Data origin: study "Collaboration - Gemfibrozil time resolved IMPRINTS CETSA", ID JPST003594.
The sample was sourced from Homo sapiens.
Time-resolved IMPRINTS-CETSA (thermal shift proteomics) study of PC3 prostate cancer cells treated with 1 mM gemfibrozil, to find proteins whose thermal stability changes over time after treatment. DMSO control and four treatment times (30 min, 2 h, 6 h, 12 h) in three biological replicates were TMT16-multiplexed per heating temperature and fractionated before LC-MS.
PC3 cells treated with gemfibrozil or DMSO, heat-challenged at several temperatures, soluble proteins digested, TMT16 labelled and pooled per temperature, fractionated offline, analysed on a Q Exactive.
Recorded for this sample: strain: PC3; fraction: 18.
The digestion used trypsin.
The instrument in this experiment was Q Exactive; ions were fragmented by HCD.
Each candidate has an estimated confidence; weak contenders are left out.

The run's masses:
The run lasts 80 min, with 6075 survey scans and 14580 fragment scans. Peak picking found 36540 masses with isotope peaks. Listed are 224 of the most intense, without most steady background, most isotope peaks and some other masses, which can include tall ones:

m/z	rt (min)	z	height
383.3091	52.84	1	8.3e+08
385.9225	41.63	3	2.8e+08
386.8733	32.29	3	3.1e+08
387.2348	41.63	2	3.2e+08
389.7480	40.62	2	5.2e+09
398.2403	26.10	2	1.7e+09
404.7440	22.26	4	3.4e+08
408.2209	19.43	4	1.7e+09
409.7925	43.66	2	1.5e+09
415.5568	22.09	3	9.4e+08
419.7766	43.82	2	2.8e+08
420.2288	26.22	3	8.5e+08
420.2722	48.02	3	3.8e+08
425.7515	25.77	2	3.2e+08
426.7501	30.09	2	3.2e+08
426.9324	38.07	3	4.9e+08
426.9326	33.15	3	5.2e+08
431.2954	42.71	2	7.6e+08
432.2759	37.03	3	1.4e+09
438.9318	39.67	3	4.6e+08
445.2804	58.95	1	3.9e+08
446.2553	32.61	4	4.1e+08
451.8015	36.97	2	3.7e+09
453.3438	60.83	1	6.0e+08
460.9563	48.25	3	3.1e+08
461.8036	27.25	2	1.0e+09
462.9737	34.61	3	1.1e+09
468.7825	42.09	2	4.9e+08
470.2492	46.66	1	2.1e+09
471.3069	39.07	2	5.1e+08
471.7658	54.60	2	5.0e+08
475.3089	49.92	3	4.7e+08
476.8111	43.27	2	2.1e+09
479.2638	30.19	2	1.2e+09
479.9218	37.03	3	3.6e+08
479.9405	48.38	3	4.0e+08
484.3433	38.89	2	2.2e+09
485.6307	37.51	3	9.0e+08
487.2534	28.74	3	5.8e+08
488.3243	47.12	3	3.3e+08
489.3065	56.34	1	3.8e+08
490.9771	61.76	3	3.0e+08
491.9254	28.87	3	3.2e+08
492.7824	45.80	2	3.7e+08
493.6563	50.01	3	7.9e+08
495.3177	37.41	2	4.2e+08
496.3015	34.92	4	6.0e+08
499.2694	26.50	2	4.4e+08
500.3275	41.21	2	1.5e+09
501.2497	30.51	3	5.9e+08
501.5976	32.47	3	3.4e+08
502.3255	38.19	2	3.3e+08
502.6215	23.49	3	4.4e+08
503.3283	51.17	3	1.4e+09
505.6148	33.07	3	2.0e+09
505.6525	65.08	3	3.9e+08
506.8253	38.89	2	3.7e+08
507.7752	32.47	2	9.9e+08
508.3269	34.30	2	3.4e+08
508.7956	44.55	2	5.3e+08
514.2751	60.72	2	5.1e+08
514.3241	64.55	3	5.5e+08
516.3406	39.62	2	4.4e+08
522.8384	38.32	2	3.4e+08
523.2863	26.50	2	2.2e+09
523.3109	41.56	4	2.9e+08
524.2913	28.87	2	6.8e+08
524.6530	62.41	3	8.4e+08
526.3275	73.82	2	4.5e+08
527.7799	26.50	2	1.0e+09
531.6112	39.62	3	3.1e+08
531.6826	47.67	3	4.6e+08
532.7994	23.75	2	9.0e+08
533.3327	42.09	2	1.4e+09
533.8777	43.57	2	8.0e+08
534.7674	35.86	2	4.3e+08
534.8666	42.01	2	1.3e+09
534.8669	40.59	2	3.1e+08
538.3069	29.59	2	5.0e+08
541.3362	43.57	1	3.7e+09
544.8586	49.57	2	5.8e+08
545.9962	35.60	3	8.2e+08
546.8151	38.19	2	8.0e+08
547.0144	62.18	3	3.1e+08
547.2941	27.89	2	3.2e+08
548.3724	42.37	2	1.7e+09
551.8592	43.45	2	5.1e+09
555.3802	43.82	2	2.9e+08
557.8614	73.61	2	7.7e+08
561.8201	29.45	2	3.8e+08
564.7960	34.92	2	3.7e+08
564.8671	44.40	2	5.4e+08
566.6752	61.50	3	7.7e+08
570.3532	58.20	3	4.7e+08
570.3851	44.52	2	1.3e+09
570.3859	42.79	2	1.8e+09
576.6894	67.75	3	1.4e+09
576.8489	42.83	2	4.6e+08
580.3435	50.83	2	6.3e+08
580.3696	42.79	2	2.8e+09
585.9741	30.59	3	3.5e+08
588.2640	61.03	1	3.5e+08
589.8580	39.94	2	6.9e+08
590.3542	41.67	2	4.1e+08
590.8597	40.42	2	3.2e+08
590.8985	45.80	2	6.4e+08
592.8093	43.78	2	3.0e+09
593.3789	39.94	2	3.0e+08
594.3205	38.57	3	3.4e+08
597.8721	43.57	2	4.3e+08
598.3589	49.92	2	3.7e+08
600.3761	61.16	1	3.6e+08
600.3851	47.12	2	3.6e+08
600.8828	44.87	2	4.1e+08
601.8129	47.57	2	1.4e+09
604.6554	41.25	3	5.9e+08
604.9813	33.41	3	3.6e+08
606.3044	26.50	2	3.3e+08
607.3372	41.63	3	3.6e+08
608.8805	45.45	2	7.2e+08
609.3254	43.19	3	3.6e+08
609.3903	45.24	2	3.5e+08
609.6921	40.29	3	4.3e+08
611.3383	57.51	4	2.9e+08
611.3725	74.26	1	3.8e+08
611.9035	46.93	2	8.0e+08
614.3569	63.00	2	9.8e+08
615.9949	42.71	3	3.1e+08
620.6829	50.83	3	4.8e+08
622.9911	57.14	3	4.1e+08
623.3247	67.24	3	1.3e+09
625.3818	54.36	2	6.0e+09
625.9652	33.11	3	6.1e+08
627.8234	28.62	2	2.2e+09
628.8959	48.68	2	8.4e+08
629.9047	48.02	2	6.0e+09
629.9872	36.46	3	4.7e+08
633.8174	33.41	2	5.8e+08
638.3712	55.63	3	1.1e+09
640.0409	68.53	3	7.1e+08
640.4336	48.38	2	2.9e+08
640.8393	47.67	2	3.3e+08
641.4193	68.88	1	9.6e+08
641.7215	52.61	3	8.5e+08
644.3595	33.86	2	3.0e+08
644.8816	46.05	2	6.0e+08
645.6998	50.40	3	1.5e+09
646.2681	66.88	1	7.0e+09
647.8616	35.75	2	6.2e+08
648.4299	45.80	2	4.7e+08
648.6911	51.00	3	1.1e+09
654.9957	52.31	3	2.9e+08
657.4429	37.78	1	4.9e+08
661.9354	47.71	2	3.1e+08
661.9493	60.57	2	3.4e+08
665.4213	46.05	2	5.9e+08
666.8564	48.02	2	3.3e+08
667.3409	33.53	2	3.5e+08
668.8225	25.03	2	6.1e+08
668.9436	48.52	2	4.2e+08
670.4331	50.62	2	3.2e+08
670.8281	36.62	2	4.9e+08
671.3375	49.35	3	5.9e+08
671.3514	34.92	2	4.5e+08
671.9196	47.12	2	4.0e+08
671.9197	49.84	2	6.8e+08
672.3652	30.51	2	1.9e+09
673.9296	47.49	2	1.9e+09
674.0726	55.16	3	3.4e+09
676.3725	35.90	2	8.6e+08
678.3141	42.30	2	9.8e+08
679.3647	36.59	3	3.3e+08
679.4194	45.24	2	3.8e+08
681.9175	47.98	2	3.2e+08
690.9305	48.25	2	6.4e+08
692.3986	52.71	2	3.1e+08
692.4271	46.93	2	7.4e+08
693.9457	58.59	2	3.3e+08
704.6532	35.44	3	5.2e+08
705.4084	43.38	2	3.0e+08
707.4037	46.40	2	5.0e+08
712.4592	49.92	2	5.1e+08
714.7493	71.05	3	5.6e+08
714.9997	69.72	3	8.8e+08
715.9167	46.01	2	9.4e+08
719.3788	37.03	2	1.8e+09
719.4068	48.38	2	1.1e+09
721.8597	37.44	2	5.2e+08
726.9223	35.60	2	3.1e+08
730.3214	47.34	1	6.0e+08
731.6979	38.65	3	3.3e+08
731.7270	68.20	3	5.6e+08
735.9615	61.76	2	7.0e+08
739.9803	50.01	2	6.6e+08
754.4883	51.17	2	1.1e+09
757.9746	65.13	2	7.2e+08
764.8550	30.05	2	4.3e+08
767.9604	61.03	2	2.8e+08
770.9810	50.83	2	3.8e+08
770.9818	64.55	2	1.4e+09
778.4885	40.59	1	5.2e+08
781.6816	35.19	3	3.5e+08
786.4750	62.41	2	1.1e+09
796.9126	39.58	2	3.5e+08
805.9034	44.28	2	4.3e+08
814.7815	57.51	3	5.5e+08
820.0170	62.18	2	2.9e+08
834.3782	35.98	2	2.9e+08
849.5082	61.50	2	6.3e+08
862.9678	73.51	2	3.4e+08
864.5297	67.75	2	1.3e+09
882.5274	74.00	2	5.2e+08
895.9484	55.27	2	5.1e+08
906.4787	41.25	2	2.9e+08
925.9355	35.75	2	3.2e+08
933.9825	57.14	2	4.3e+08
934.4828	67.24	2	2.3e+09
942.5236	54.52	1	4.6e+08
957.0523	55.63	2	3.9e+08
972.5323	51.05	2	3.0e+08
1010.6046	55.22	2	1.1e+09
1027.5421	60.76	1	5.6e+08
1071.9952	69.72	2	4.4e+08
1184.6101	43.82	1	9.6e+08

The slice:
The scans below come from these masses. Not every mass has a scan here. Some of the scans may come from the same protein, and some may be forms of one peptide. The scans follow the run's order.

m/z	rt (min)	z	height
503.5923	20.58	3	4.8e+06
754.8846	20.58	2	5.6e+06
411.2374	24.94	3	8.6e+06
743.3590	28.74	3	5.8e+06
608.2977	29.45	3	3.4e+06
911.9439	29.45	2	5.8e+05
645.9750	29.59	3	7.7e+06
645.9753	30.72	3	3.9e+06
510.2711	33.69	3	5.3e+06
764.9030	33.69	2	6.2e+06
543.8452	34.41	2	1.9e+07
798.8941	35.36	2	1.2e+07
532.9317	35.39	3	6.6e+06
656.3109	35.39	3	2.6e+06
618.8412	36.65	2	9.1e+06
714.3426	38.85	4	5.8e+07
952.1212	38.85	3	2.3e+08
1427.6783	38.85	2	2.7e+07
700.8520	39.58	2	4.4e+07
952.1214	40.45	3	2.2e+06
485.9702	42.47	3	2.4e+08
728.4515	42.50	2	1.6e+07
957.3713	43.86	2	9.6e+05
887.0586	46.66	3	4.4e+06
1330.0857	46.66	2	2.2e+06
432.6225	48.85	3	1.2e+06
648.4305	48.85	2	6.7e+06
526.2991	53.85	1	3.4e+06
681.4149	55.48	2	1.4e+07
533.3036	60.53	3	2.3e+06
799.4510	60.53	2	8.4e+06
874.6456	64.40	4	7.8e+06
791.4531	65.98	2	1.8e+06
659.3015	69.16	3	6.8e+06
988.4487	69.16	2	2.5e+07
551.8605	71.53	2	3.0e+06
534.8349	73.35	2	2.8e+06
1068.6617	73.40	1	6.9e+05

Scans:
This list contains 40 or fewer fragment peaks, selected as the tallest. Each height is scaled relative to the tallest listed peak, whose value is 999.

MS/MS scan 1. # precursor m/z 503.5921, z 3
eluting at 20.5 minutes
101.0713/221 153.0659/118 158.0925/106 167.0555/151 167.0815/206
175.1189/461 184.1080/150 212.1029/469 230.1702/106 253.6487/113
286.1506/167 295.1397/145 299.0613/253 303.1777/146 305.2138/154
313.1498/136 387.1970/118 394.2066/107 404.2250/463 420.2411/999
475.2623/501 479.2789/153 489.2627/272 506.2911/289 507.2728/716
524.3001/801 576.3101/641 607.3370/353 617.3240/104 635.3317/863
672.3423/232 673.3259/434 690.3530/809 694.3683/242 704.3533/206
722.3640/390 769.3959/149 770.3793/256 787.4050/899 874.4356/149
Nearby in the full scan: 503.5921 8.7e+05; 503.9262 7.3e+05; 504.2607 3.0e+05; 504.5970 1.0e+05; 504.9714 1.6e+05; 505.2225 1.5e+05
Best hit: [TMTpro]-DSQSPNTATQR
Certainty: 0.99
Marked peaks:
- 101.07: Q immonium
- 158.09: y1-NH3
- 175.12: y1
- 184.11: internal PN-CO
- 212.10: internal PN
- 286.15: y2-NH3
- 295.14: internal QSP-H2O
- 303.18: y2
- 305.21: cleaved tag
- 313.15: internal QSP
- 387.20: y3-NH3
- 394.21: y7++
- 404.23: y3
- 420.24: b1
- 475.26: y4
- 479.28: a2
- 489.26: b2-H2O
- 507.27: b2
- 576.31: y5
- 607.34: a3
- 617.32: b3-H2O
- 635.33: b3
- 672.34: y6-H2O
- 673.33: y6-NH3
- 690.35: y6
- 694.37: a4
- 704.35: b4-H2O
- 722.36: b4
- 769.40: y7-H2O
- 770.38: y7-NH3
- 787.41: y7
- 874.44: y8

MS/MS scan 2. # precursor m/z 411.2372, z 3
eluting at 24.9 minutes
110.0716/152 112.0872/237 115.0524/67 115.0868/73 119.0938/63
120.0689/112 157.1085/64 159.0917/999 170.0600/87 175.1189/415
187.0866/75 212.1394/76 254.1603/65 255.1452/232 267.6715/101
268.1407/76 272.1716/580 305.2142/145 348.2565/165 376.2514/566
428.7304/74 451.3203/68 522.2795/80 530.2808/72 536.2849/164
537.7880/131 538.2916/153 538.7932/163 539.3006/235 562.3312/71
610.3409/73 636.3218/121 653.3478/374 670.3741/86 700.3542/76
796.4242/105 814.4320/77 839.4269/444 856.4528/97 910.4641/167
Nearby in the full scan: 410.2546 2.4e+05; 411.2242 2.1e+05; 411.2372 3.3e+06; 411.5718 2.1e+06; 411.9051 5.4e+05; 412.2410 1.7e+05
Best hit: [TMTpro]-AWNQRPR
Certainty: 0.95
Marked peaks:
- 112.09: R-NH3 immonium
- 157.11: y1-H2O
- 159.09: W immonium
- 175.12: y1
- 254.16: y2-H2O
- 255.15: y2-NH3
- 272.17: y2
- 305.21: cleaved tag
- 348.26: a1
- 376.25: b1
- 428.73: y6++
- 539.30: y4-NH3
- 562.33: b2
- 653.35: y5-NH3
- 670.37: y5
- 839.43: y6-NH3
- 856.45: y6

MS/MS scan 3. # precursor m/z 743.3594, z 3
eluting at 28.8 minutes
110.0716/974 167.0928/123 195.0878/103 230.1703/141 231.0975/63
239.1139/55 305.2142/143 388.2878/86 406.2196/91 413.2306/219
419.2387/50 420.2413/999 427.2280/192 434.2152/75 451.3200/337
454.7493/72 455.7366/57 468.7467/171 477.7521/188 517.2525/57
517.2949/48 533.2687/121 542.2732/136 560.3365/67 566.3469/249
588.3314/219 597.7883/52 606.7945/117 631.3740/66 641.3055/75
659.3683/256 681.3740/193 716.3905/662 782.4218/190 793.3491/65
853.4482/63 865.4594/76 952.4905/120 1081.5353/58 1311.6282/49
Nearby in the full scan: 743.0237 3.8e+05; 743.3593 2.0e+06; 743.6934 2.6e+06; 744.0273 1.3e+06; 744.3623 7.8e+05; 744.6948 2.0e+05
Best hit: [TMTpro]-DPAAGHTEESM[Oxidation]TDDK[TMTpro]
Certainty: 0.99
Marked peaks:
- 110.07: H immonium
- 167.09: internal GH-CO
- 195.09: internal GH
- 231.10: internal TE
- 239.11: internal HT
- 305.21: cleaved tag
- 420.24: b1
- 427.23: b6++
- 434.22: internal PAAGH
- 451.32: y1
- 468.75: b7-H2O++
- 477.75: b7++
- 517.29: b2
- 533.27: b8-H2O++
- 542.27: b8++
- 560.34: a3
- 566.35: y2
- 588.33: b3
- 597.79: b9-H2O++
- 606.79: b9++
- 631.37: a4
- 641.31: b10-H2O++
- 659.37: b4
- 681.37: y3
- 716.39: b5
- 782.42: y4
- 853.45: b6
- 865.46: y5-CH4SO
- 952.49: y6-CH4SO
- 1081.54: y7-CH4SO
- 1311.63: y9-CH4SO

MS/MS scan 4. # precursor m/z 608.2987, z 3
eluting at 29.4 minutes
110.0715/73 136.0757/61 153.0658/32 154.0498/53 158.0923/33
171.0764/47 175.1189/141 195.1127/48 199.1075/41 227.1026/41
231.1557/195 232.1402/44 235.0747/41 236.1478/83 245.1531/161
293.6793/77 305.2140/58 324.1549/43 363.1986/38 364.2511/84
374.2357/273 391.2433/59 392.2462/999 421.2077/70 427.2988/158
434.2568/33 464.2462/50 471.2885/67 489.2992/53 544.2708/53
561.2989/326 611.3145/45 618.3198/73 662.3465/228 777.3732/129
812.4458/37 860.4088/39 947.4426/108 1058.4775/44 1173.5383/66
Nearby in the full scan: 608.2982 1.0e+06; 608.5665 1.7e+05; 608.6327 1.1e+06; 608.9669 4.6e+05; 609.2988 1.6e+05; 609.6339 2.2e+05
Best hit: [TMTpro]-SPPPESM[Oxidation]DTPTSTR
Certainty: 0.99
Marked peaks:
- 158.09: y1-NH3
- 175.12: y1
- 195.11: internal PP
- 199.11: internal TP
- 227.10: internal PE
- 235.07: internal SM[Oxidation]
- 305.21: cleaved tag
- 324.15: internal PPE
- 363.20: y3
- 364.25: a1
- 392.25: b1
- 421.21: internal PPPE
- 464.25: y4
- 471.29: b2-H2O
- 489.30: b2
- 544.27: y5-NH3
- 561.30: y5
- 662.35: y6
- 777.37: y7
- 812.45: b5
- 860.41: y8-CH4SO
- 947.44: y9-CH4SO
- 1173.54: y11-CH4SO

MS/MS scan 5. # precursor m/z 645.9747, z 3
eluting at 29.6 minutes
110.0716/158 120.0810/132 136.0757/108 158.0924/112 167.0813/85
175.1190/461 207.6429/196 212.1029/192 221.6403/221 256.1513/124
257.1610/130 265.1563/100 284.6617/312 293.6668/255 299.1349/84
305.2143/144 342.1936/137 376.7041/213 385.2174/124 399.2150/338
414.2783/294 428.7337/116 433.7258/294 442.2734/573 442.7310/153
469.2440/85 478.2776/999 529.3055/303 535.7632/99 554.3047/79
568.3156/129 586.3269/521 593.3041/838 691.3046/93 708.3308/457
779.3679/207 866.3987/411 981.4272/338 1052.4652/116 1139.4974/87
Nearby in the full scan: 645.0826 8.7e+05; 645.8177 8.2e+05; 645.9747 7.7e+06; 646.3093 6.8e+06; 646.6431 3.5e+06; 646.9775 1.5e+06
Best hit: [TMTpro]-HSGPNSADSAN[Deamidated]DGFVR
Certainty: 0.99
Marked peaks:
- 110.07: H immonium
- 120.08: F immonium
- 158.09: y1-NH3
- 175.12: y1
- 212.10: internal PN
- 221.64: b1++
- 256.15: b2-H2O++
- 257.16: y2-NH3
- 265.16: b2++
- 284.66: b3-H2O++
- 293.67: b3++
- 299.13: internal PNS
- 305.21: cleaved tag
- 342.19: b4++
- 399.22: b5++
- 414.28: a1
- 433.73: b6-H2O++
- 442.27: b1
- 442.73: b6++
- 469.24: b7-H2O++
- 478.28: y4
- 529.31: b2
- 535.76: b8++
- 568.32: b3-H2O
- 586.33: b3
- 593.30: y5
- 691.30: y6-NH3
- 708.33: y6
- 779.37: y7
- 866.40: y8
- 981.43: y9
- 1052.47: y10
- 1139.50: y11

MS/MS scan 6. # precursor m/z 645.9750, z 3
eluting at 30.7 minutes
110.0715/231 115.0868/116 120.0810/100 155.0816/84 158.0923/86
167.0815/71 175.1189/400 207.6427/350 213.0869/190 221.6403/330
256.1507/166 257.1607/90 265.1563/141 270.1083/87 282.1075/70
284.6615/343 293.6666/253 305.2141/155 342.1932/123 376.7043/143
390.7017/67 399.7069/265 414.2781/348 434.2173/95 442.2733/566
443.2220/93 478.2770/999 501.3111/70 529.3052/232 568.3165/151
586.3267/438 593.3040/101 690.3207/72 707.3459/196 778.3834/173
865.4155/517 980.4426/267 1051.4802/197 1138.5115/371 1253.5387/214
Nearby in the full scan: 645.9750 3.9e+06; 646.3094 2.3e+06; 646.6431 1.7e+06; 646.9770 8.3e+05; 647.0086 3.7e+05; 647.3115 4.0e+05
The same precursor as scan 5. A modification may sit on another residue here, which would move the fragments between the two sites. The peaks in common include that scan's b2, b2++, b3, b3++, b4++, y1, y4 and y5.
Best hit: [TMTpro]-HSGPN[Deamidated]SADSANDGFVR
Certainty: 0.99
Marked peaks:
- 110.07: H immonium
- 120.08: F immonium
- 155.08: internal GP
- 158.09: y1-NH3
- 175.12: y1
- 213.09: internal PN[Deamidated]
- 221.64: b1++
- 256.15: b2-H2O++
- 257.16: y2-NH3
- 265.16: b2++
- 270.11: internal GPN[Deamidated]
- 284.66: b3-H2O++
- 293.67: b3++
- 305.21: cleaved tag
- 342.19: b4++
- 390.70: b5-H2O++
- 399.71: b5++
- 414.28: a1
- 434.22: b6-H2O++
- 442.27: b1
- 443.22: b6++
- 478.28: y4
- 501.31: a2
- 529.31: b2
- 568.32: b3-H2O
- 586.33: b3
- 593.30: y5
- 690.32: y6-NH3
- 707.35: y6
- 778.38: y7
- 865.42: y8
- 980.44: y9
- 1051.48: y10
- 1138.51: y11
- 1253.54: y12

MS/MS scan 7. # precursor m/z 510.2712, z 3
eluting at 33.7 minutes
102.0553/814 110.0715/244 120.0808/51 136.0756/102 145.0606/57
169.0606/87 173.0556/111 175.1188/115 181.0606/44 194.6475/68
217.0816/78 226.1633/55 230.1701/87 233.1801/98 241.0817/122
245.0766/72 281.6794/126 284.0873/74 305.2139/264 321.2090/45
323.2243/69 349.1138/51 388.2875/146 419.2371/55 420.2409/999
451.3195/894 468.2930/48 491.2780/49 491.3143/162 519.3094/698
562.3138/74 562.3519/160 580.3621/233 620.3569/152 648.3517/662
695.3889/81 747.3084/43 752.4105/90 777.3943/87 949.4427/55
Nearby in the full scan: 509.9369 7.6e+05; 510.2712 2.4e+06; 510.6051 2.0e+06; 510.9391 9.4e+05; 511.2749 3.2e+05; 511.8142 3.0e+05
Best hit: [TMTpro]-DVEEGDEK[TMTpro]
Certainty: 0.99
Marked peaks:
- 102.06: E immonium
- 145.06: internal GD-CO
- 173.06: internal GD
- 217.08: internal DE-CO
- 226.16: y1++
- 245.08: internal DE
- 281.68: y2-H2O++
- 305.21: cleaved tag
- 420.24: b1
- 451.32: y1
- 491.31: a2
- 519.31: b2
- 562.35: y2-H2O
- 580.36: y2
- 620.36: a3
- 648.35: b3
- 695.39: y3
- 752.41: y4
- 777.39: b4
- 949.44: b6

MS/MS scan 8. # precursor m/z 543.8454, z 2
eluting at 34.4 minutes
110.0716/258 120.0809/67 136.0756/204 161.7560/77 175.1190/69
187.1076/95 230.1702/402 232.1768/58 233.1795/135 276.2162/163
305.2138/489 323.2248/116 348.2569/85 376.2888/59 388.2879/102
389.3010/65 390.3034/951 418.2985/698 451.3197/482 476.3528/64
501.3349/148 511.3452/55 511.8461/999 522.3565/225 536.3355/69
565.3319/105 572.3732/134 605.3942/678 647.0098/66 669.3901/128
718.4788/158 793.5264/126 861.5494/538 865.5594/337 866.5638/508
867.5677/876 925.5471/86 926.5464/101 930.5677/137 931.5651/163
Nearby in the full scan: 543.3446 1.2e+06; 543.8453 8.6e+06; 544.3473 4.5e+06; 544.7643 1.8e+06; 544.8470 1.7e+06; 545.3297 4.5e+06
Best hit: no peptide assigned

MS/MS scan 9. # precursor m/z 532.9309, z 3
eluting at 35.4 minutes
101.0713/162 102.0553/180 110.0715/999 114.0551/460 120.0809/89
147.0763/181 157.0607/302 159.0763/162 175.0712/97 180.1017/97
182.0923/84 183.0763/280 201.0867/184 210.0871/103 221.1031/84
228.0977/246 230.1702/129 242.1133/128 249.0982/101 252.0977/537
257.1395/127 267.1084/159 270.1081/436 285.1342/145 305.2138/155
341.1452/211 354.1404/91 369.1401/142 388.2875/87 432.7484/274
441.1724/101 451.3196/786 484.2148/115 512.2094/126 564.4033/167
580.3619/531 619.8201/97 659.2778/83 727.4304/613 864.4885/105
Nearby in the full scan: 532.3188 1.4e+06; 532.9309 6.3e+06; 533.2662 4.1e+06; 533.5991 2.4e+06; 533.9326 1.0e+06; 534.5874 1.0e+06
Best hit: [Acetyl]-ASSAASSEHFEK[TMTpro]
Certainty: 0.99
Marked peaks:
- 102.06: E immonium
- 110.07: H immonium
- 114.06: b1
- 120.08: F immonium
- 147.08: internal SS-CO
- 157.06: internal SS-H2O
- 159.08: internal SA
- 175.07: internal SS
- 183.08: b2-H2O
- 201.09: b2
- 249.10: internal EH-H2O
- 257.14: internal HF-CO
- 267.11: internal EH
- 270.11: b3-H2O
- 285.13: internal HF
- 305.21: cleaved tag
- 341.15: b4-H2O
- 354.14: internal SEH
- 432.75: y4++
- 441.17: internal SSEH
- 451.32: y1
- 580.36: y2
- 619.82: y8++
- 727.43: y3
- 864.49: y4

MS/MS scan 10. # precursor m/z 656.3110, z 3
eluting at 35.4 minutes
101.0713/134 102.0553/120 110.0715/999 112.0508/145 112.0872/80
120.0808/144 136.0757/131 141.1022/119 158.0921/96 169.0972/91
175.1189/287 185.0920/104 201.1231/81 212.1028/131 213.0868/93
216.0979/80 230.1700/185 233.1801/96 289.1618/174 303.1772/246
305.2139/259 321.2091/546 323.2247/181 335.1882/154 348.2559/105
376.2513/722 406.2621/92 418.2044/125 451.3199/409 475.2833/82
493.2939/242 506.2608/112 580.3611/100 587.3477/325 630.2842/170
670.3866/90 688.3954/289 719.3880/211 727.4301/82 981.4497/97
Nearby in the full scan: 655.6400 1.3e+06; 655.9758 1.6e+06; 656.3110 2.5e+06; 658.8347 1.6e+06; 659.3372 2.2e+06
Best hit: [TMTpro]-TSPEM[Oxidation]DIQNPDDGAR with an M+1 precursor
Certainty: 0.99
Marked peaks:
- 101.07: Q immonium
- 102.06: E immonium
- 112.09: R-NH3 immonium
- 158.09: y1-NH3
- 175.12: y1
- 303.18: y3
- 305.21: cleaved tag
- 406.26: b1
- 418.20: y4
- 475.28: b2-H2O
- 493.29: b2
- 630.28: y6
- 719.39: b4
- 981.45: b6

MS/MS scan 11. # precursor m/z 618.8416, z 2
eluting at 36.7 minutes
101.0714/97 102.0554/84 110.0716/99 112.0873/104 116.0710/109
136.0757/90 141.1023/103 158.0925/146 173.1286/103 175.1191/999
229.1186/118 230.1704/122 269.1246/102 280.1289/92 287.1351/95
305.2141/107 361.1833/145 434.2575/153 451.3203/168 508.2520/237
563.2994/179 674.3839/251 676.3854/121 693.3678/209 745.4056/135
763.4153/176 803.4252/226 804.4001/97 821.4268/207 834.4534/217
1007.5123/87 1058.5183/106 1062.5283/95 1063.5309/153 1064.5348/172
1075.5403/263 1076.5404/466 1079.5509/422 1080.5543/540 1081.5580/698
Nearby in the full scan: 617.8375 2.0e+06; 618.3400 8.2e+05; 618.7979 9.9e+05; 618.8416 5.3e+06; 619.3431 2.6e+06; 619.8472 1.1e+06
Best hit: [TMTpro]-EELSAVER
Certainty: 0.99
Marked peaks:
- 102.06: E immonium
- 112.09: R-NH3 immonium
- 158.09: y1-NH3
- 175.12: y1
- 287.14: y2-NH3
- 305.21: cleaved tag
- 434.26: b1
- 563.30: b2
- 674.38: y6
- 676.39: b3
- 745.41: b4-H2O
- 763.42: b4
- 803.43: y7
- 834.45: b5

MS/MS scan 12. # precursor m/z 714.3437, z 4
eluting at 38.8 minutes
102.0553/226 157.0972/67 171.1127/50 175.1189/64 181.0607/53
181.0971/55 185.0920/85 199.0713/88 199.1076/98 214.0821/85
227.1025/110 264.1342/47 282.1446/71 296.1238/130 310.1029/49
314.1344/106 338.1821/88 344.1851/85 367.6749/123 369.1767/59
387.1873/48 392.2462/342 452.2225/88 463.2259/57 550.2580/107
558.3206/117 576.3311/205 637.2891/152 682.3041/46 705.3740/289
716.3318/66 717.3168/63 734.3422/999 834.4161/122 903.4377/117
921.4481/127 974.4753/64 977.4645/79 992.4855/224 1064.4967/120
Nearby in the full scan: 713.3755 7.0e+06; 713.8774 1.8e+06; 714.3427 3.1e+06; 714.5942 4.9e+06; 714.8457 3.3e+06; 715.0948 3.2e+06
Best hit: [TMTpro]-SPSEESAPTTSPESVSGSVPSSGSSGR
Certainty: 0.99
Marked peaks:
- 102.06: E immonium
- 157.10: internal PS-CO
- 171.11: internal PT-CO
- 175.12: y1
- 181.10: internal PT-H2O
- 185.09: internal PS
- 199.11: internal PT
- 227.10: internal PE
- 296.12: internal PSE-H2O
- 314.13: internal PSE
- 367.67: y8++
- 387.19: internal PTTS
- 392.25: b1
- 463.23: y5
- 550.26: y6
- 558.32: b3-H2O
- 576.33: b3
- 637.29: y7
- 705.37: b4
- 716.33: y8-H2O
- 717.32: y8-NH3
- 734.34: y8
- 834.42: b5
- 903.44: b6-H2O
- 921.45: b6
- 974.48: b7-H2O
- 977.46: y11
- 992.49: b7
- 1064.50: y12

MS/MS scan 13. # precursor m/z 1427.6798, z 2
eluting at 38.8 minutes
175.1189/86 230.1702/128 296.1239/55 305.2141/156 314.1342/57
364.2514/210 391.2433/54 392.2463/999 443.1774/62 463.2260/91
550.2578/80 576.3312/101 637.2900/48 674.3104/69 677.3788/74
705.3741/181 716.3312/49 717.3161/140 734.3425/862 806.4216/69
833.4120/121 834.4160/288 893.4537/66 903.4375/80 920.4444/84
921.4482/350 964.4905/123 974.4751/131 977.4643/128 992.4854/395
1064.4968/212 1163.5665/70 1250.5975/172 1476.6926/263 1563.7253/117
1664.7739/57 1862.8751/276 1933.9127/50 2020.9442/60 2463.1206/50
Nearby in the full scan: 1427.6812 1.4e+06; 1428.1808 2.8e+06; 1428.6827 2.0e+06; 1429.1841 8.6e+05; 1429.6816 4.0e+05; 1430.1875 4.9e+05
Same neutral mass as scan 12, at another charge and at about the same time. Recurring here: that scan's b7, y1, y5, y6, y7, y8, y11 and y12.
Best hit: [TMTpro]-SPSEESAPTTSPESVSGSVPSSGSSGR
Certainty: 0.99
Marked peaks:
- 175.12: y1
- 296.12: internal PSE-H2O
- 305.21: cleaved tag
- 314.13: internal PSE
- 364.25: a1
- 392.25: b1
- 443.18: internal PSEE
- 463.23: y5
- 550.26: y6
- 576.33: b3
- 637.29: y7
- 677.38: a4
- 705.37: b4
- 716.33: y8-H2O
- 717.32: y8-NH3
- 734.34: y8
- 806.42: a5
- 833.41: y9
- 834.42: b5
- 893.45: a6
- 903.44: b6-H2O
- 920.44: y10
- 921.45: b6
- 964.49: a7
- 974.48: b7-H2O
- 977.46: y11
- 992.49: b7
- 1064.50: y12
- 1163.57: y13
- 1250.60: y14
- 1476.69: y16
- 1563.73: y17
- 1664.77: y18
- 1862.88: y20
- 1933.91: y21
- 2020.94: y22
- 2463.12: y26

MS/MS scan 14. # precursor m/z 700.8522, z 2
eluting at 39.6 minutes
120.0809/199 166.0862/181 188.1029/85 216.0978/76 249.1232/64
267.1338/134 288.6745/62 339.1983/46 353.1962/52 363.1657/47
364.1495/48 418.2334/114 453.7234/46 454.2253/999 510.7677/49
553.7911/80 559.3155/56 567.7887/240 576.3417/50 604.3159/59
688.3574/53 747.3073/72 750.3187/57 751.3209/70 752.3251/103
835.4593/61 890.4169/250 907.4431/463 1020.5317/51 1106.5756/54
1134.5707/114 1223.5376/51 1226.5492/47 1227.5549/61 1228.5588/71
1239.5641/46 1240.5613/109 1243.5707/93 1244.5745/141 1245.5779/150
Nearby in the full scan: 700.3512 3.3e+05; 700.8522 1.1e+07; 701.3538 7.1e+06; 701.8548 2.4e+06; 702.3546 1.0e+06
Best hit: [TMTpro]-RDESDINTF
Certainty: 0.99
Marked peaks:
- 120.08: F immonium
- 166.09: y1
- 188.10: internal NT-CO
- 216.10: internal NT
- 249.12: y2-H2O
- 267.13: y2
- 363.17: y3-H2O
- 364.15: y3-NH3
- 454.23: b5++
- 510.77: b6++
- 559.32: b2-NH3
- 567.79: b7++
- 576.34: b2
- 688.36: b3-NH3
- 890.42: b5-NH3
- 907.44: b5
- 1020.53: b6
- 1106.58: a7
- 1134.57: b7

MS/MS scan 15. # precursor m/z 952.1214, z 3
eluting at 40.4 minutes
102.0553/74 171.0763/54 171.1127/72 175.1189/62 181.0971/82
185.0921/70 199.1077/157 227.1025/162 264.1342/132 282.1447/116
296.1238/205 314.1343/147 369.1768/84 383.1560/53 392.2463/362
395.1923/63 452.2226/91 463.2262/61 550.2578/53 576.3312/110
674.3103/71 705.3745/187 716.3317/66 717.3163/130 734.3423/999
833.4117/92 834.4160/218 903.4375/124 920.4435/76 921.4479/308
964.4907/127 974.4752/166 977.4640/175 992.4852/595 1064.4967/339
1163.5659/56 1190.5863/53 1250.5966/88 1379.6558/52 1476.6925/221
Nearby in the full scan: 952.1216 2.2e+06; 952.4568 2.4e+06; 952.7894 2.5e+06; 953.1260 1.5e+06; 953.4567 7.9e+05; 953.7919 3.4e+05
The same neutral mass as scan 13, at another charge, but 2 min later. Shared peaks include scan 13's y8, y9, y10, y11, y12, y13, y14 and y16.
Best hit: [TMTpro]-SPSEESAPTTSPESVSGSVPSSGSSGR
Certainty: 0.99
Marked peaks:
- 102.06: E immonium
- 171.11: internal PT-CO
- 175.12: y1
- 181.10: internal PT-H2O
- 185.09: internal PS
- 199.11: internal PT
- 227.10: internal PE
- 296.12: internal PSE-H2O
- 314.13: internal PSE
- 392.25: b1
- 463.23: y5
- 550.26: y6
- 576.33: b3
- 705.37: b4
- 716.33: y8-H2O
- 717.32: y8-NH3
- 734.34: y8
- 833.41: y9
- 834.42: b5
- 903.44: b6-H2O
- 920.44: y10
- 921.45: b6
- 964.49: a7
- 974.48: b7-H2O
- 977.46: y11
- 992.49: b7
- 1064.50: y12
- 1163.57: y13
- 1190.59: b9
- 1250.60: y14
- 1476.69: y16

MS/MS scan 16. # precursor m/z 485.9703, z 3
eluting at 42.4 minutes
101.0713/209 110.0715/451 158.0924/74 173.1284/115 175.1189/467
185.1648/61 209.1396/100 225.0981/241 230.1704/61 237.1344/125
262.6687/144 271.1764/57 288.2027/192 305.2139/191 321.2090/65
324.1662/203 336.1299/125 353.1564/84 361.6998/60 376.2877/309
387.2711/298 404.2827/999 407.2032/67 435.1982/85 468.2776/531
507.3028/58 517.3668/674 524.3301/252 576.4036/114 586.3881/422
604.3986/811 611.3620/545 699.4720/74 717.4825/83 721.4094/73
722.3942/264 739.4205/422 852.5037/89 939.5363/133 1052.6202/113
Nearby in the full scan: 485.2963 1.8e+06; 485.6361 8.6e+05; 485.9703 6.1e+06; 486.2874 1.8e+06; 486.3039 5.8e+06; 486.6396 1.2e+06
Best hit: [TMTpro]-VLSIQSHVIR
Certainty: 0.99
Marked peaks:
- 101.07: Q immonium
- 110.07: H immonium
- 158.09: y1-NH3
- 175.12: y1
- 209.14: internal HV-CO
- 225.10: internal SH
- 237.13: internal HV
- 262.67: y4++
- 271.18: y2-NH3
- 288.20: y2
- 305.21: cleaved tag
- 324.17: internal SHV
- 353.16: internal QSH
- 361.70: y6-NH3++
- 376.29: a1
- 387.27: y3
- 404.28: b1
- 507.30: y4-NH3
- 517.37: b2
- 524.33: y4
- 576.40: a3
- 586.39: b3-H2O
- 604.40: b3
- 611.36: y5
- 699.47: b4-H2O
- 717.48: b4
- 721.41: y6-H2O
- 722.39: y6-NH3
- 739.42: y6
- 852.50: y7
- 939.54: y8
- 1052.62: y9

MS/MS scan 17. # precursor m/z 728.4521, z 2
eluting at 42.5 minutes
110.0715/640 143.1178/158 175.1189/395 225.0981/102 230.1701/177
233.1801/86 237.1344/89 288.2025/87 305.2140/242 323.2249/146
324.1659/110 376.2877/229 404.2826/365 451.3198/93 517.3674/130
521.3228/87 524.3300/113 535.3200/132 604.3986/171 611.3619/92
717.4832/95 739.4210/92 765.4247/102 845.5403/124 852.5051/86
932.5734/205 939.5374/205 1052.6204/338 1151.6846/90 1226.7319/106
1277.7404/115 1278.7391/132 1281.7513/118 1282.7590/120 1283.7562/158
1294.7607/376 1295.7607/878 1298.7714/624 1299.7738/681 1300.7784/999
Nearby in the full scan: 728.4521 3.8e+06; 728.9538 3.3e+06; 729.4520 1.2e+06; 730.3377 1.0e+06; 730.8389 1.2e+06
Same neutral mass as scan 16, at another charge and at about the same time. Shared peaks include that scan's y1, y2, y4, y5, y6, y7, y8 and y9.
Best hit: [TMTpro]-VLSIQSHVIR
Certainty: 0.99
Marked peaks:
- 110.07: H immonium
- 175.12: y1
- 288.20: y2
- 305.21: cleaved tag
- 324.17: internal SHV
- 376.29: a1
- 404.28: b1
- 517.37: b2
- 524.33: y4
- 535.32: b7++
- 604.40: b3
- 611.36: y5
- 717.48: b4
- 739.42: y6
- 845.54: b5
- 852.51: y7
- 932.57: b6
- 939.54: y8
- 1052.62: y9

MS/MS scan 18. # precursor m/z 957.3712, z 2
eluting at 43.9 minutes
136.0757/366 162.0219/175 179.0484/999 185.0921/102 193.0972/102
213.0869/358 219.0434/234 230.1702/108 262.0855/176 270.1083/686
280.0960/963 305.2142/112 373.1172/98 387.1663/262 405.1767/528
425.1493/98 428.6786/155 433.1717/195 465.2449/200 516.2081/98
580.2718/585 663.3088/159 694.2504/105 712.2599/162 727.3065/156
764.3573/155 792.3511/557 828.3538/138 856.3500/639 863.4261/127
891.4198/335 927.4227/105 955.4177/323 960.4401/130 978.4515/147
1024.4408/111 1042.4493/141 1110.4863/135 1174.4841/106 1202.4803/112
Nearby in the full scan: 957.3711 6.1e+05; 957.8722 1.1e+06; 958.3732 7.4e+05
Best hit: [TMTpro]-C[Carbamidomethyl]DM[Oxidation]EVSC[Carbamidomethyl]PDGYTC[Carbamidomethyl]
Certainty: 0.99
Marked peaks:
- 136.08: Y immonium
- 179.05: y1
- 185.09: internal PD-CO
- 213.09: internal PD
- 262.09: y2-H2O
- 270.11: internal PDG
- 280.10: y2
- 305.21: cleaved tag
- 373.12: internal C[Carbamidomethyl]PD
- 425.15: y3-H2O
- 433.17: internal PDGY
- 465.24: b1
- 580.27: b2
- 663.31: b3-CH4SO
- 694.25: y6-H2O
- 712.26: y6
- 727.31: b3
- 792.35: b4-CH4SO
- 828.35: a4
- 856.35: b4
- 891.42: b5-CH4SO
- 927.42: a5
- 955.42: b5
- 978.45: b6-CH4SO
- 1024.44: b6-H2O
- 1042.45: b6
- 1174.48: a7
- 1202.48: b7

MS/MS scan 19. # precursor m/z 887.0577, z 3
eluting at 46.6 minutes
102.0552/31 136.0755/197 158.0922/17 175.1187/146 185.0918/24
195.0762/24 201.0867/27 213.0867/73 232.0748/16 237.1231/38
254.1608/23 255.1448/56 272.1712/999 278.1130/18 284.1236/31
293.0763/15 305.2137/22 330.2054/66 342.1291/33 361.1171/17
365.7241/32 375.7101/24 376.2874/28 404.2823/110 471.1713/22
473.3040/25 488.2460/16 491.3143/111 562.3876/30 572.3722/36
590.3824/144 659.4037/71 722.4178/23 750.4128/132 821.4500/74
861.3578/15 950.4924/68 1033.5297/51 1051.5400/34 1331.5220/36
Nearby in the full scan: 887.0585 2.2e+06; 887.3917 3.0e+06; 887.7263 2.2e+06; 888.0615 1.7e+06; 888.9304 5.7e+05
Best hit: [TMTpro]-VSVC[Carbamidomethyl]AETYNPDEEEEDTDPR
Certainty: 0.99
Marked peaks:
- 102.06: E immonium
- 136.08: Y immonium
- 158.09: y1-NH3
- 175.12: y1
- 185.09: internal PD-CO
- 201.09: internal AE
- 213.09: internal PD
- 232.07: internal C[Carbamidomethyl]A
- 254.16: y2-H2O
- 255.14: y2-NH3
- 272.17: y2
- 278.11: internal YN
- 305.21: cleaved tag
- 342.13: internal PDE
- 361.12: internal C[Carbamidomethyl]AE
- 376.29: a1
- 404.28: b1
- 471.17: internal PDEE
- 473.30: b2-H2O
- 488.25: y4
- 491.31: b2
- 562.39: a3
- 572.37: b3-H2O
- 590.38: b3
- 722.42: a4
- 750.41: b4
- 821.45: b5
- 861.36: y7
- 950.49: b6
- 1033.53: b7-H2O
- 1051.54: b7
- 1331.52: y11

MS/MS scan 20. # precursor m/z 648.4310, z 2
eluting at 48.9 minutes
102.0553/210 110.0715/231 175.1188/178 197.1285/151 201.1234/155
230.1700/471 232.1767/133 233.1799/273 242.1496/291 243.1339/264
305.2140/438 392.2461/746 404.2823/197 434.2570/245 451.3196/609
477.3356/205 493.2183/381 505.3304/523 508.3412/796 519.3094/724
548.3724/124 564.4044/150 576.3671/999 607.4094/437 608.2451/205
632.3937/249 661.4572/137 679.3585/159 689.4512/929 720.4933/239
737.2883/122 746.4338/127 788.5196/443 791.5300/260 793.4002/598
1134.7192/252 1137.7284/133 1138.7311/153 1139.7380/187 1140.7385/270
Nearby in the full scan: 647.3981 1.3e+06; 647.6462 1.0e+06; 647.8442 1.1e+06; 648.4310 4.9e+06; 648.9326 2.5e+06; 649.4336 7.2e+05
Best hit: [TMTpro]-SIALVGK[TMTpro]
Certainty: 0.99
Marked peaks:
- 305.21: cleaved tag
- 392.25: b1
- 451.32: y1
- 477.34: a2
- 505.33: b2
- 508.34: y2
- 548.37: a3
- 576.37: b3
- 607.41: y3
- 661.46: a4
- 689.45: b4
- 720.49: y4
- 788.52: b5
- 791.53: y5

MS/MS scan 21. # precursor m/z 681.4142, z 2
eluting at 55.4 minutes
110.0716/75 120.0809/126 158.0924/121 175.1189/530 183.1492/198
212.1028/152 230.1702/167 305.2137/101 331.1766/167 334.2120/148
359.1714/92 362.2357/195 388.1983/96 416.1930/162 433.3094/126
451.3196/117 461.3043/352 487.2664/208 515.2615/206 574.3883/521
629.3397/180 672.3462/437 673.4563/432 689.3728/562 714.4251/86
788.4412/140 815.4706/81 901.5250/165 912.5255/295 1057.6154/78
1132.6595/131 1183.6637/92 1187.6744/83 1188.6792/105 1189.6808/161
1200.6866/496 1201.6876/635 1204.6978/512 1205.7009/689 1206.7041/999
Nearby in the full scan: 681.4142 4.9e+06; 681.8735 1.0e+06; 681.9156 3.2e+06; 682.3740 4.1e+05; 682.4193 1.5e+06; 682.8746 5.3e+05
Best hit: [TMTpro]-GVLVPGGFGVR
Certainty: 0.99
Marked peaks:
- 120.08: F immonium
- 158.09: y1-NH3
- 175.12: y1
- 212.10: internal PGG
- 305.21: cleaved tag
- 359.17: internal PGGF
- 362.24: b1
- 416.19: internal PGGFG
- 433.31: a2
- 461.30: b2
- 515.26: internal PGGFGV
- 574.39: b3
- 672.35: y7-NH3
- 673.46: b4
- 689.37: y7
- 788.44: y8
- 901.53: y9

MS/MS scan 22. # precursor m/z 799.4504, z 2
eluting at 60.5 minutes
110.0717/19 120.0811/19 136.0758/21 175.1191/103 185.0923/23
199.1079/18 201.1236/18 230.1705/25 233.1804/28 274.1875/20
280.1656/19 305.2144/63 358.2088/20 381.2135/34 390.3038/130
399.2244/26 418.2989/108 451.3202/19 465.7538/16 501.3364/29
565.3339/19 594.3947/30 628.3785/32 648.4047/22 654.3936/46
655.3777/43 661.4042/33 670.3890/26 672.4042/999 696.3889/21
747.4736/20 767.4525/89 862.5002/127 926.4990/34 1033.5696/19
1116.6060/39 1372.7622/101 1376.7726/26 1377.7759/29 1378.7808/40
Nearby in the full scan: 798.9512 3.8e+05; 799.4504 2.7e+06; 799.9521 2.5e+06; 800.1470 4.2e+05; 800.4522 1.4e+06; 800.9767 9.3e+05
Best hit: [TMTpro]-IM[Oxidation]FVDPSLTVR
Certainty: 0.99
Marked peaks:
- 120.08: F immonium
- 175.12: y1
- 185.09: internal PS
- 201.12: internal SL
- 274.19: y2
- 305.21: cleaved tag
- 358.21: y3-NH3
- 390.30: a1
- 399.22: internal PSLT
- 418.30: b1
- 501.34: b2-CH4SO
- 565.33: b2
- 648.40: b3-CH4SO
- 654.39: y6-H2O
- 655.38: y6-NH3
- 672.40: y6
- 747.47: b4-CH4SO
- 767.45: precursor-CH4SO++
- 862.50: b5-CH4SO
- 926.50: b5
- 1033.57: y9
- 1116.61: y10-CH4SO

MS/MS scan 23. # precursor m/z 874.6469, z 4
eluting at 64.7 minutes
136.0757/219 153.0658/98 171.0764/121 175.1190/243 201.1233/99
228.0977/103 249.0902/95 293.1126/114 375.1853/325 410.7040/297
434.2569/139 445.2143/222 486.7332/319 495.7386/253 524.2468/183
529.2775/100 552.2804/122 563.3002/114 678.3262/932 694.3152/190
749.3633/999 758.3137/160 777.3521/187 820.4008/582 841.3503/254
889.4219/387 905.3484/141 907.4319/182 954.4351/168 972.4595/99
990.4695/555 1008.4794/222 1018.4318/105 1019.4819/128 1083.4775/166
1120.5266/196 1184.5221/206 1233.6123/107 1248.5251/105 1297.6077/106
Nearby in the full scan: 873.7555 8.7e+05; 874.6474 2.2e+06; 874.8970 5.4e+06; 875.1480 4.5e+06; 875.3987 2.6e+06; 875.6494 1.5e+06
Best hit: [TMTpro]-EEDAASTLVTGSEYETM[Oxidation]LTEIMSM[Dioxidation]GYER
Certainty: 0.20
Competing matches: [TMTpro]-EEDAASTLVTGSEYETM[Oxidation]LTEIM[Dioxidation]SMGYER, probability 0.20; anything else, probability 0.60
Same sequence; the site is what is uncertain.
Marked peaks (first sequence):
- 136.08: Y immonium
- 175.12: y1
- 201.12: internal VT
- 249.09: internal TM[Oxidation]
- 293.11: internal EY
- 434.26: b1
- 524.25: y4
- 563.30: b2
- 678.33: b3
- 749.36: b4
- 820.40: b5
- 889.42: b6-H2O
- 905.35: y7
- 907.43: b6
- 990.47: b7-H2O
- 1008.48: b7
- 1018.43: y8
- 1248.53: y10

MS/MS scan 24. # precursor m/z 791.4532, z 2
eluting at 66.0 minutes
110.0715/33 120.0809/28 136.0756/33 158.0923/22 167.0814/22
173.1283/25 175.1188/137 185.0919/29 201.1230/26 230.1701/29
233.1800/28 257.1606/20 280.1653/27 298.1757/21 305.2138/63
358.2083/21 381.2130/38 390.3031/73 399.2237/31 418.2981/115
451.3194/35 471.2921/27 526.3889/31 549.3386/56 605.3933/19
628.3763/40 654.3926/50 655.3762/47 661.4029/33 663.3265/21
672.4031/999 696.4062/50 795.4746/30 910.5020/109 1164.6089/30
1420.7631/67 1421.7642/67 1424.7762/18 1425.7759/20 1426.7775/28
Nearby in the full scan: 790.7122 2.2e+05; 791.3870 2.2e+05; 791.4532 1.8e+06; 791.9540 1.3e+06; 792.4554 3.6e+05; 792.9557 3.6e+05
Against scan 22, this peptide measures about 15.99 Da lighter. The peaks in common include that scan's b1, y1 and y6. Shifted by that mass: scan 22's b2 to 549.34, b5 to 910.50.
Best hit: [TMTpro]-IMFVDPSLTVR
Certainty: 0.99
Marked peaks:
- 120.08: F immonium
- 158.09: y1-NH3
- 167.08: internal PS-H2O
- 173.13: internal SL-CO
- 175.12: y1
- 185.09: internal PS
- 201.12: internal SL
- 257.16: y2-NH3
- 280.17: internal PSL-H2O
- 298.18: internal PSL
- 305.21: cleaved tag
- 358.21: y3-NH3
- 390.30: a1
- 399.22: internal PSLT
- 418.30: b1
- 471.29: y4-NH3
- 549.34: b2
- 654.39: y6-H2O
- 655.38: y6-NH3
- 672.40: y6
- 696.41: b3
- 795.47: b4
- 910.50: b5
- 1164.61: y10

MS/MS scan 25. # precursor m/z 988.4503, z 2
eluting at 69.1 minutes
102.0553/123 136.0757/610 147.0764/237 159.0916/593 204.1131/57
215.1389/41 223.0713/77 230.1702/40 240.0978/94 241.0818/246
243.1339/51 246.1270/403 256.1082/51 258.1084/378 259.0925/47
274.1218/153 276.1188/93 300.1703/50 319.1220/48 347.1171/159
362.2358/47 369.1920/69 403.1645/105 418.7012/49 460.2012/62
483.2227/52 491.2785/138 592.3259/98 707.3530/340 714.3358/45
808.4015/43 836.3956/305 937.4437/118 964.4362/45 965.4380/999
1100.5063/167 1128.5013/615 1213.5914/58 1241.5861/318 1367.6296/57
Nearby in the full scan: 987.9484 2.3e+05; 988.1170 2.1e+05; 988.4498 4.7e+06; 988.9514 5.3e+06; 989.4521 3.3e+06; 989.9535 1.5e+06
Best hit: [TMTpro]-GETDEEYLWC[Carbamidomethyl]IEQ
Certainty: 0.99
Marked peaks:
- 102.06: E immonium
- 136.08: Y immonium
- 147.08: y1
- 159.09: W immonium
- 215.14: internal IE-CO
- 243.13: internal IE
- 246.13: internal C[Carbamidomethyl]I-CO
- 258.11: y2-H2O
- 259.09: y2-NH3
- 274.12: internal C[Carbamidomethyl]I
- 276.12: y2
- 300.17: internal LW
- 319.12: internal WC[Carbamidomethyl]-CO
- 347.12: internal WC[Carbamidomethyl]
- 362.24: b1
- 403.16: internal C[Carbamidomethyl]IE
- 460.20: internal LWC[Carbamidomethyl]
- 491.28: b2
- 592.33: b3
- 707.35: b4
- 808.40: a5
- 836.40: b5
- 937.44: a6
- 965.44: b6
- 1100.51: a7
- 1128.50: b7
- 1213.59: a8
- 1241.59: b8

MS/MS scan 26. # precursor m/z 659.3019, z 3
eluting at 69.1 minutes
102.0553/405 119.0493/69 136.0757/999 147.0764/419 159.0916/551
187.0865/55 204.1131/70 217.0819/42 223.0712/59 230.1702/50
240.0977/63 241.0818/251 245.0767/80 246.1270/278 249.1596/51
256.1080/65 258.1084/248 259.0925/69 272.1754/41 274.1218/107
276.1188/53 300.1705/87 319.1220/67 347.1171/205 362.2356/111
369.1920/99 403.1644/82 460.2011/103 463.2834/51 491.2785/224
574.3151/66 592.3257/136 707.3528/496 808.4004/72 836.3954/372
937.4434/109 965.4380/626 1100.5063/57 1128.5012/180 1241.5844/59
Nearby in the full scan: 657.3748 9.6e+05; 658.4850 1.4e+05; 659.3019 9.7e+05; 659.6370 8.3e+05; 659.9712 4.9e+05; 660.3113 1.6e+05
The same neutral mass as scan 25, at another charge and at about the same time. Recurring here: scan 25's b3, b4, b5, b6, b7, b8, y1 and y2.
Best hit: [TMTpro]-GETDEEYLWC[Carbamidomethyl]IEQ
Certainty: 0.99
Marked peaks:
- 102.06: E immonium
- 136.08: Y immonium
- 147.08: y1
- 159.09: W immonium
- 217.08: internal TD
- 245.08: internal DE
- 246.13: internal C[Carbamidomethyl]I-CO
- 258.11: y2-H2O
- 259.09: y2-NH3
- 272.18: internal LW-CO
- 274.12: internal C[Carbamidomethyl]I
- 276.12: y2
- 300.17: internal LW
- 319.12: internal WC[Carbamidomethyl]-CO
- 347.12: internal WC[Carbamidomethyl]
- 362.24: b1
- 403.16: internal C[Carbamidomethyl]IE
- 460.20: internal LWC[Carbamidomethyl]
- 463.28: a2
- 491.28: b2
- 574.32: b3-H2O
- 592.33: b3
- 707.35: b4
- 808.40: a5
- 836.40: b5
- 937.44: a6
- 965.44: b6
- 1100.51: a7
- 1128.50: b7
- 1241.58: b8

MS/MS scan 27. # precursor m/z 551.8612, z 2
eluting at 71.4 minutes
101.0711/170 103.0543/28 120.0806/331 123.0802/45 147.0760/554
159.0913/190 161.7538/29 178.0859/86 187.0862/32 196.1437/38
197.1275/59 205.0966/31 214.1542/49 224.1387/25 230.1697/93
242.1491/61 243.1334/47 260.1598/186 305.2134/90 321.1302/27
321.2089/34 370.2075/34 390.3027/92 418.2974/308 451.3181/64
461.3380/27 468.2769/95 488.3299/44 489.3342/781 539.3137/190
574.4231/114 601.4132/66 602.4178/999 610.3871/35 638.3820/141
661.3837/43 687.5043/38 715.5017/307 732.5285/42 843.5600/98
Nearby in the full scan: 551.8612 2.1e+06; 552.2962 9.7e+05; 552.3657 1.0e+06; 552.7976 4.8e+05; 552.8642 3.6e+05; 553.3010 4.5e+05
Best hit: [TMTpro]-LALIQLQ
Certainty: 0.95
Marked peaks:
- 101.07: Q immonium
- 147.08: y1
- 242.15: y2-H2O
- 243.13: y2-NH3
- 260.16: y2
- 305.21: cleaved tag
- 370.21: y3-H2O
- 390.30: a1
- 418.30: b1
- 461.34: a2
- 489.33: b2
- 574.42: a3
- 602.42: b3
- 687.50: a4
- 715.50: b4
- 843.56: b5

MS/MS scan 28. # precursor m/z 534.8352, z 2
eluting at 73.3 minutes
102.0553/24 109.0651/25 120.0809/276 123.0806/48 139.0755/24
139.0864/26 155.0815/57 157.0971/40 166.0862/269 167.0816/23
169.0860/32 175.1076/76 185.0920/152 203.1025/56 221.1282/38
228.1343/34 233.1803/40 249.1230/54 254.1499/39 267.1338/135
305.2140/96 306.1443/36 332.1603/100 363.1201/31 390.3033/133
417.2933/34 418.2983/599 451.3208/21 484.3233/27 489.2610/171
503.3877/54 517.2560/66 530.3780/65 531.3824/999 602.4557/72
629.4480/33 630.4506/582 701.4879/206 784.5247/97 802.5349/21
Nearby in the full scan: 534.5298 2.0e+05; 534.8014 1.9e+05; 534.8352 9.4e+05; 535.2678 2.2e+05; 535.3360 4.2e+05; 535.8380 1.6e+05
Best hit: [TMTpro]-LLVATTF
Certainty: 0.99
Marked peaks:
- 120.08: F immonium
- 166.09: y1
- 175.11: internal TT-CO
- 185.09: internal TT-H2O
- 203.10: internal TT
- 249.12: y2-H2O
- 267.13: y2
- 305.21: cleaved tag
- 390.30: a1
- 418.30: b1
- 503.39: a2
- 531.38: b2
- 602.46: a3
- 630.45: b3
- 701.49: b4
- 784.52: b5-H2O
- 802.53: b5

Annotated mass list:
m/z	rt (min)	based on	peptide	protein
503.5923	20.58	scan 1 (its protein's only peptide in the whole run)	[TMTpro]-DSQSPNTATQR	TNPO2 (rests on one peptide)
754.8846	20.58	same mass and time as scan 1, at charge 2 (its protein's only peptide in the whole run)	[TMTpro]-DSQSPNTATQR	TNPO2 (rests on one peptide)
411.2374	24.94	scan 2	[TMTpro]-AWNQRPR	CUL5
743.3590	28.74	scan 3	[TMTpro]-DPAAGHTEESM[Oxidation]TDDK[TMTpro]	MKI67
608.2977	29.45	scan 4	[TMTpro]-SPPPESM[Oxidation]DTPTSTR	MKI67
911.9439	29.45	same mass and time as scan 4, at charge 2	[TMTpro]-SPPPESM[Oxidation]DTPTSTR	MKI67
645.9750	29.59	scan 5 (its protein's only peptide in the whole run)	[TMTpro]-HSGPNSADSAN[Deamidated]DGFVR	HNRNPF (rests on one peptide)
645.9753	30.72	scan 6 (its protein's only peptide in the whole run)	[TMTpro]-HSGPN[Deamidated]SADSANDGFVR	HNRNPF (rests on one peptide)
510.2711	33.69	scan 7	[TMTpro]-DVEEGDEK[TMTpro]	SBDS
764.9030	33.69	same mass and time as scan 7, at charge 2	[TMTpro]-DVEEGDEK[TMTpro]	SBDS
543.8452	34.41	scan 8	unknown	-
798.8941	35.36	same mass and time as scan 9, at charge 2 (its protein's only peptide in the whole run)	[Acetyl]-ASSAASSEHFEK[TMTpro]	VTI1B (rests on one peptide)
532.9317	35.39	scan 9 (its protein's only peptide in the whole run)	[Acetyl]-ASSAASSEHFEK[TMTpro]	VTI1B (rests on one peptide)
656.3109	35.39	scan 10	[TMTpro]-TSPEM[Oxidation]DIQNPDDGAR with an M+1 precursor	MKI67
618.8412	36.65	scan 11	[TMTpro]-EELSAVER	MKI67
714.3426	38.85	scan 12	[TMTpro]-SPSEESAPTTSPESVSGSVPSSGSSGR	RAD23A
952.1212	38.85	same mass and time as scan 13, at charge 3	[TMTpro]-SPSEESAPTTSPESVSGSVPSSGSSGR	RAD23A
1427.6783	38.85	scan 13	[TMTpro]-SPSEESAPTTSPESVSGSVPSSGSSGR	RAD23A
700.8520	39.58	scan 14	[TMTpro]-RDESDINTF	CUL5
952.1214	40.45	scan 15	[TMTpro]-SPSEESAPTTSPESVSGSVPSSGSSGR	RAD23A
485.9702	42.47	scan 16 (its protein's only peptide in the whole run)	[TMTpro]-VLSIQSHVIR	PDXK (rests on one peptide)
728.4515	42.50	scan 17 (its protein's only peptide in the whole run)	[TMTpro]-VLSIQSHVIR	PDXK (rests on one peptide)
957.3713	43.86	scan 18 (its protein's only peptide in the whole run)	[TMTpro]-C[Carbamidomethyl]DM[Oxidation]EVSC[Carbamidomethyl]PDGYTC[Carbamidomethyl]	GRN (rests on one peptide)
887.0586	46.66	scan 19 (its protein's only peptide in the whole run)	[TMTpro]-VSVC[Carbamidomethyl]AETYNPDEEEEDTDPR	PRKAR2A (rests on one peptide)
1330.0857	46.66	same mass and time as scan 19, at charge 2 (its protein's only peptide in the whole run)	[TMTpro]-VSVC[Carbamidomethyl]AETYNPDEEEEDTDPR	PRKAR2A (rests on one peptide)
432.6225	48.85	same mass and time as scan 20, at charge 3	[TMTpro]-SIALVGK[TMTpro]	CTPS1 (or a close relative)
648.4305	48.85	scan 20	[TMTpro]-SIALVGK[TMTpro]	CTPS1 (or a close relative)
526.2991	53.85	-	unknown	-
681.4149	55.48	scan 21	[TMTpro]-GVLVPGGFGVR	CTPS1
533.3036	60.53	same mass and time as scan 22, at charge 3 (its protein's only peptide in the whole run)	[TMTpro]-IM[Oxidation]FVDPSLTVR	AGR2 (or a close relative) (rests on one peptide)
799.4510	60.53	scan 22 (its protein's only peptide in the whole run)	[TMTpro]-IM[Oxidation]FVDPSLTVR	AGR2 (or a close relative) (rests on one peptide)
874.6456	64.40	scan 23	[TMTpro]-EEDAASTLVTGSEYETM[Oxidation]LTEIMSM[Dioxidation]GYER (only a guess)	RAD23A, if the peptide is right
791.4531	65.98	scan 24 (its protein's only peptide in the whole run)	[TMTpro]-IMFVDPSLTVR	AGR2 (or a close relative) (rests on one peptide)
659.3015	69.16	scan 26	[TMTpro]-GETDEEYLWC[Carbamidomethyl]IEQ	AHCY
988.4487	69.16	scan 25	[TMTpro]-GETDEEYLWC[Carbamidomethyl]IEQ	AHCY
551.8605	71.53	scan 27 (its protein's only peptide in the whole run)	[TMTpro]-LALIQLQ	NIT2 (or a close relative) (rests on one peptide)
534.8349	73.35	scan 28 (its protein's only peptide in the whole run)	[TMTpro]-LLVATTF	IARS1 (rests on one peptide)
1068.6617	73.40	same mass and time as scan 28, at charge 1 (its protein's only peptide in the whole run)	[TMTpro]-LLVATTF	IARS1 (rests on one peptide)

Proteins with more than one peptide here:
- Scans 2 and 14: 2 peptides of Cullin-5 (CUL5, Q93034). These scans cover residues 605-611 and 768-776 of its 780 residues.
- Scans 3, 4, 10 and 11: 4 peptides of Proliferation marker protein Ki-67 (MKI67, P46013). These scans cover residues 2105-2118, 2614-2621, 2805-2819 and 3127-3141 of its 3256 residues.
- Scans 20 and 21: 2 peptides of CTP synthase 1 (CTPS1, P17812). These scans cover residues 300-306 and 366-376 of its 591 residues. 1 of the peptides could also come from a close relative.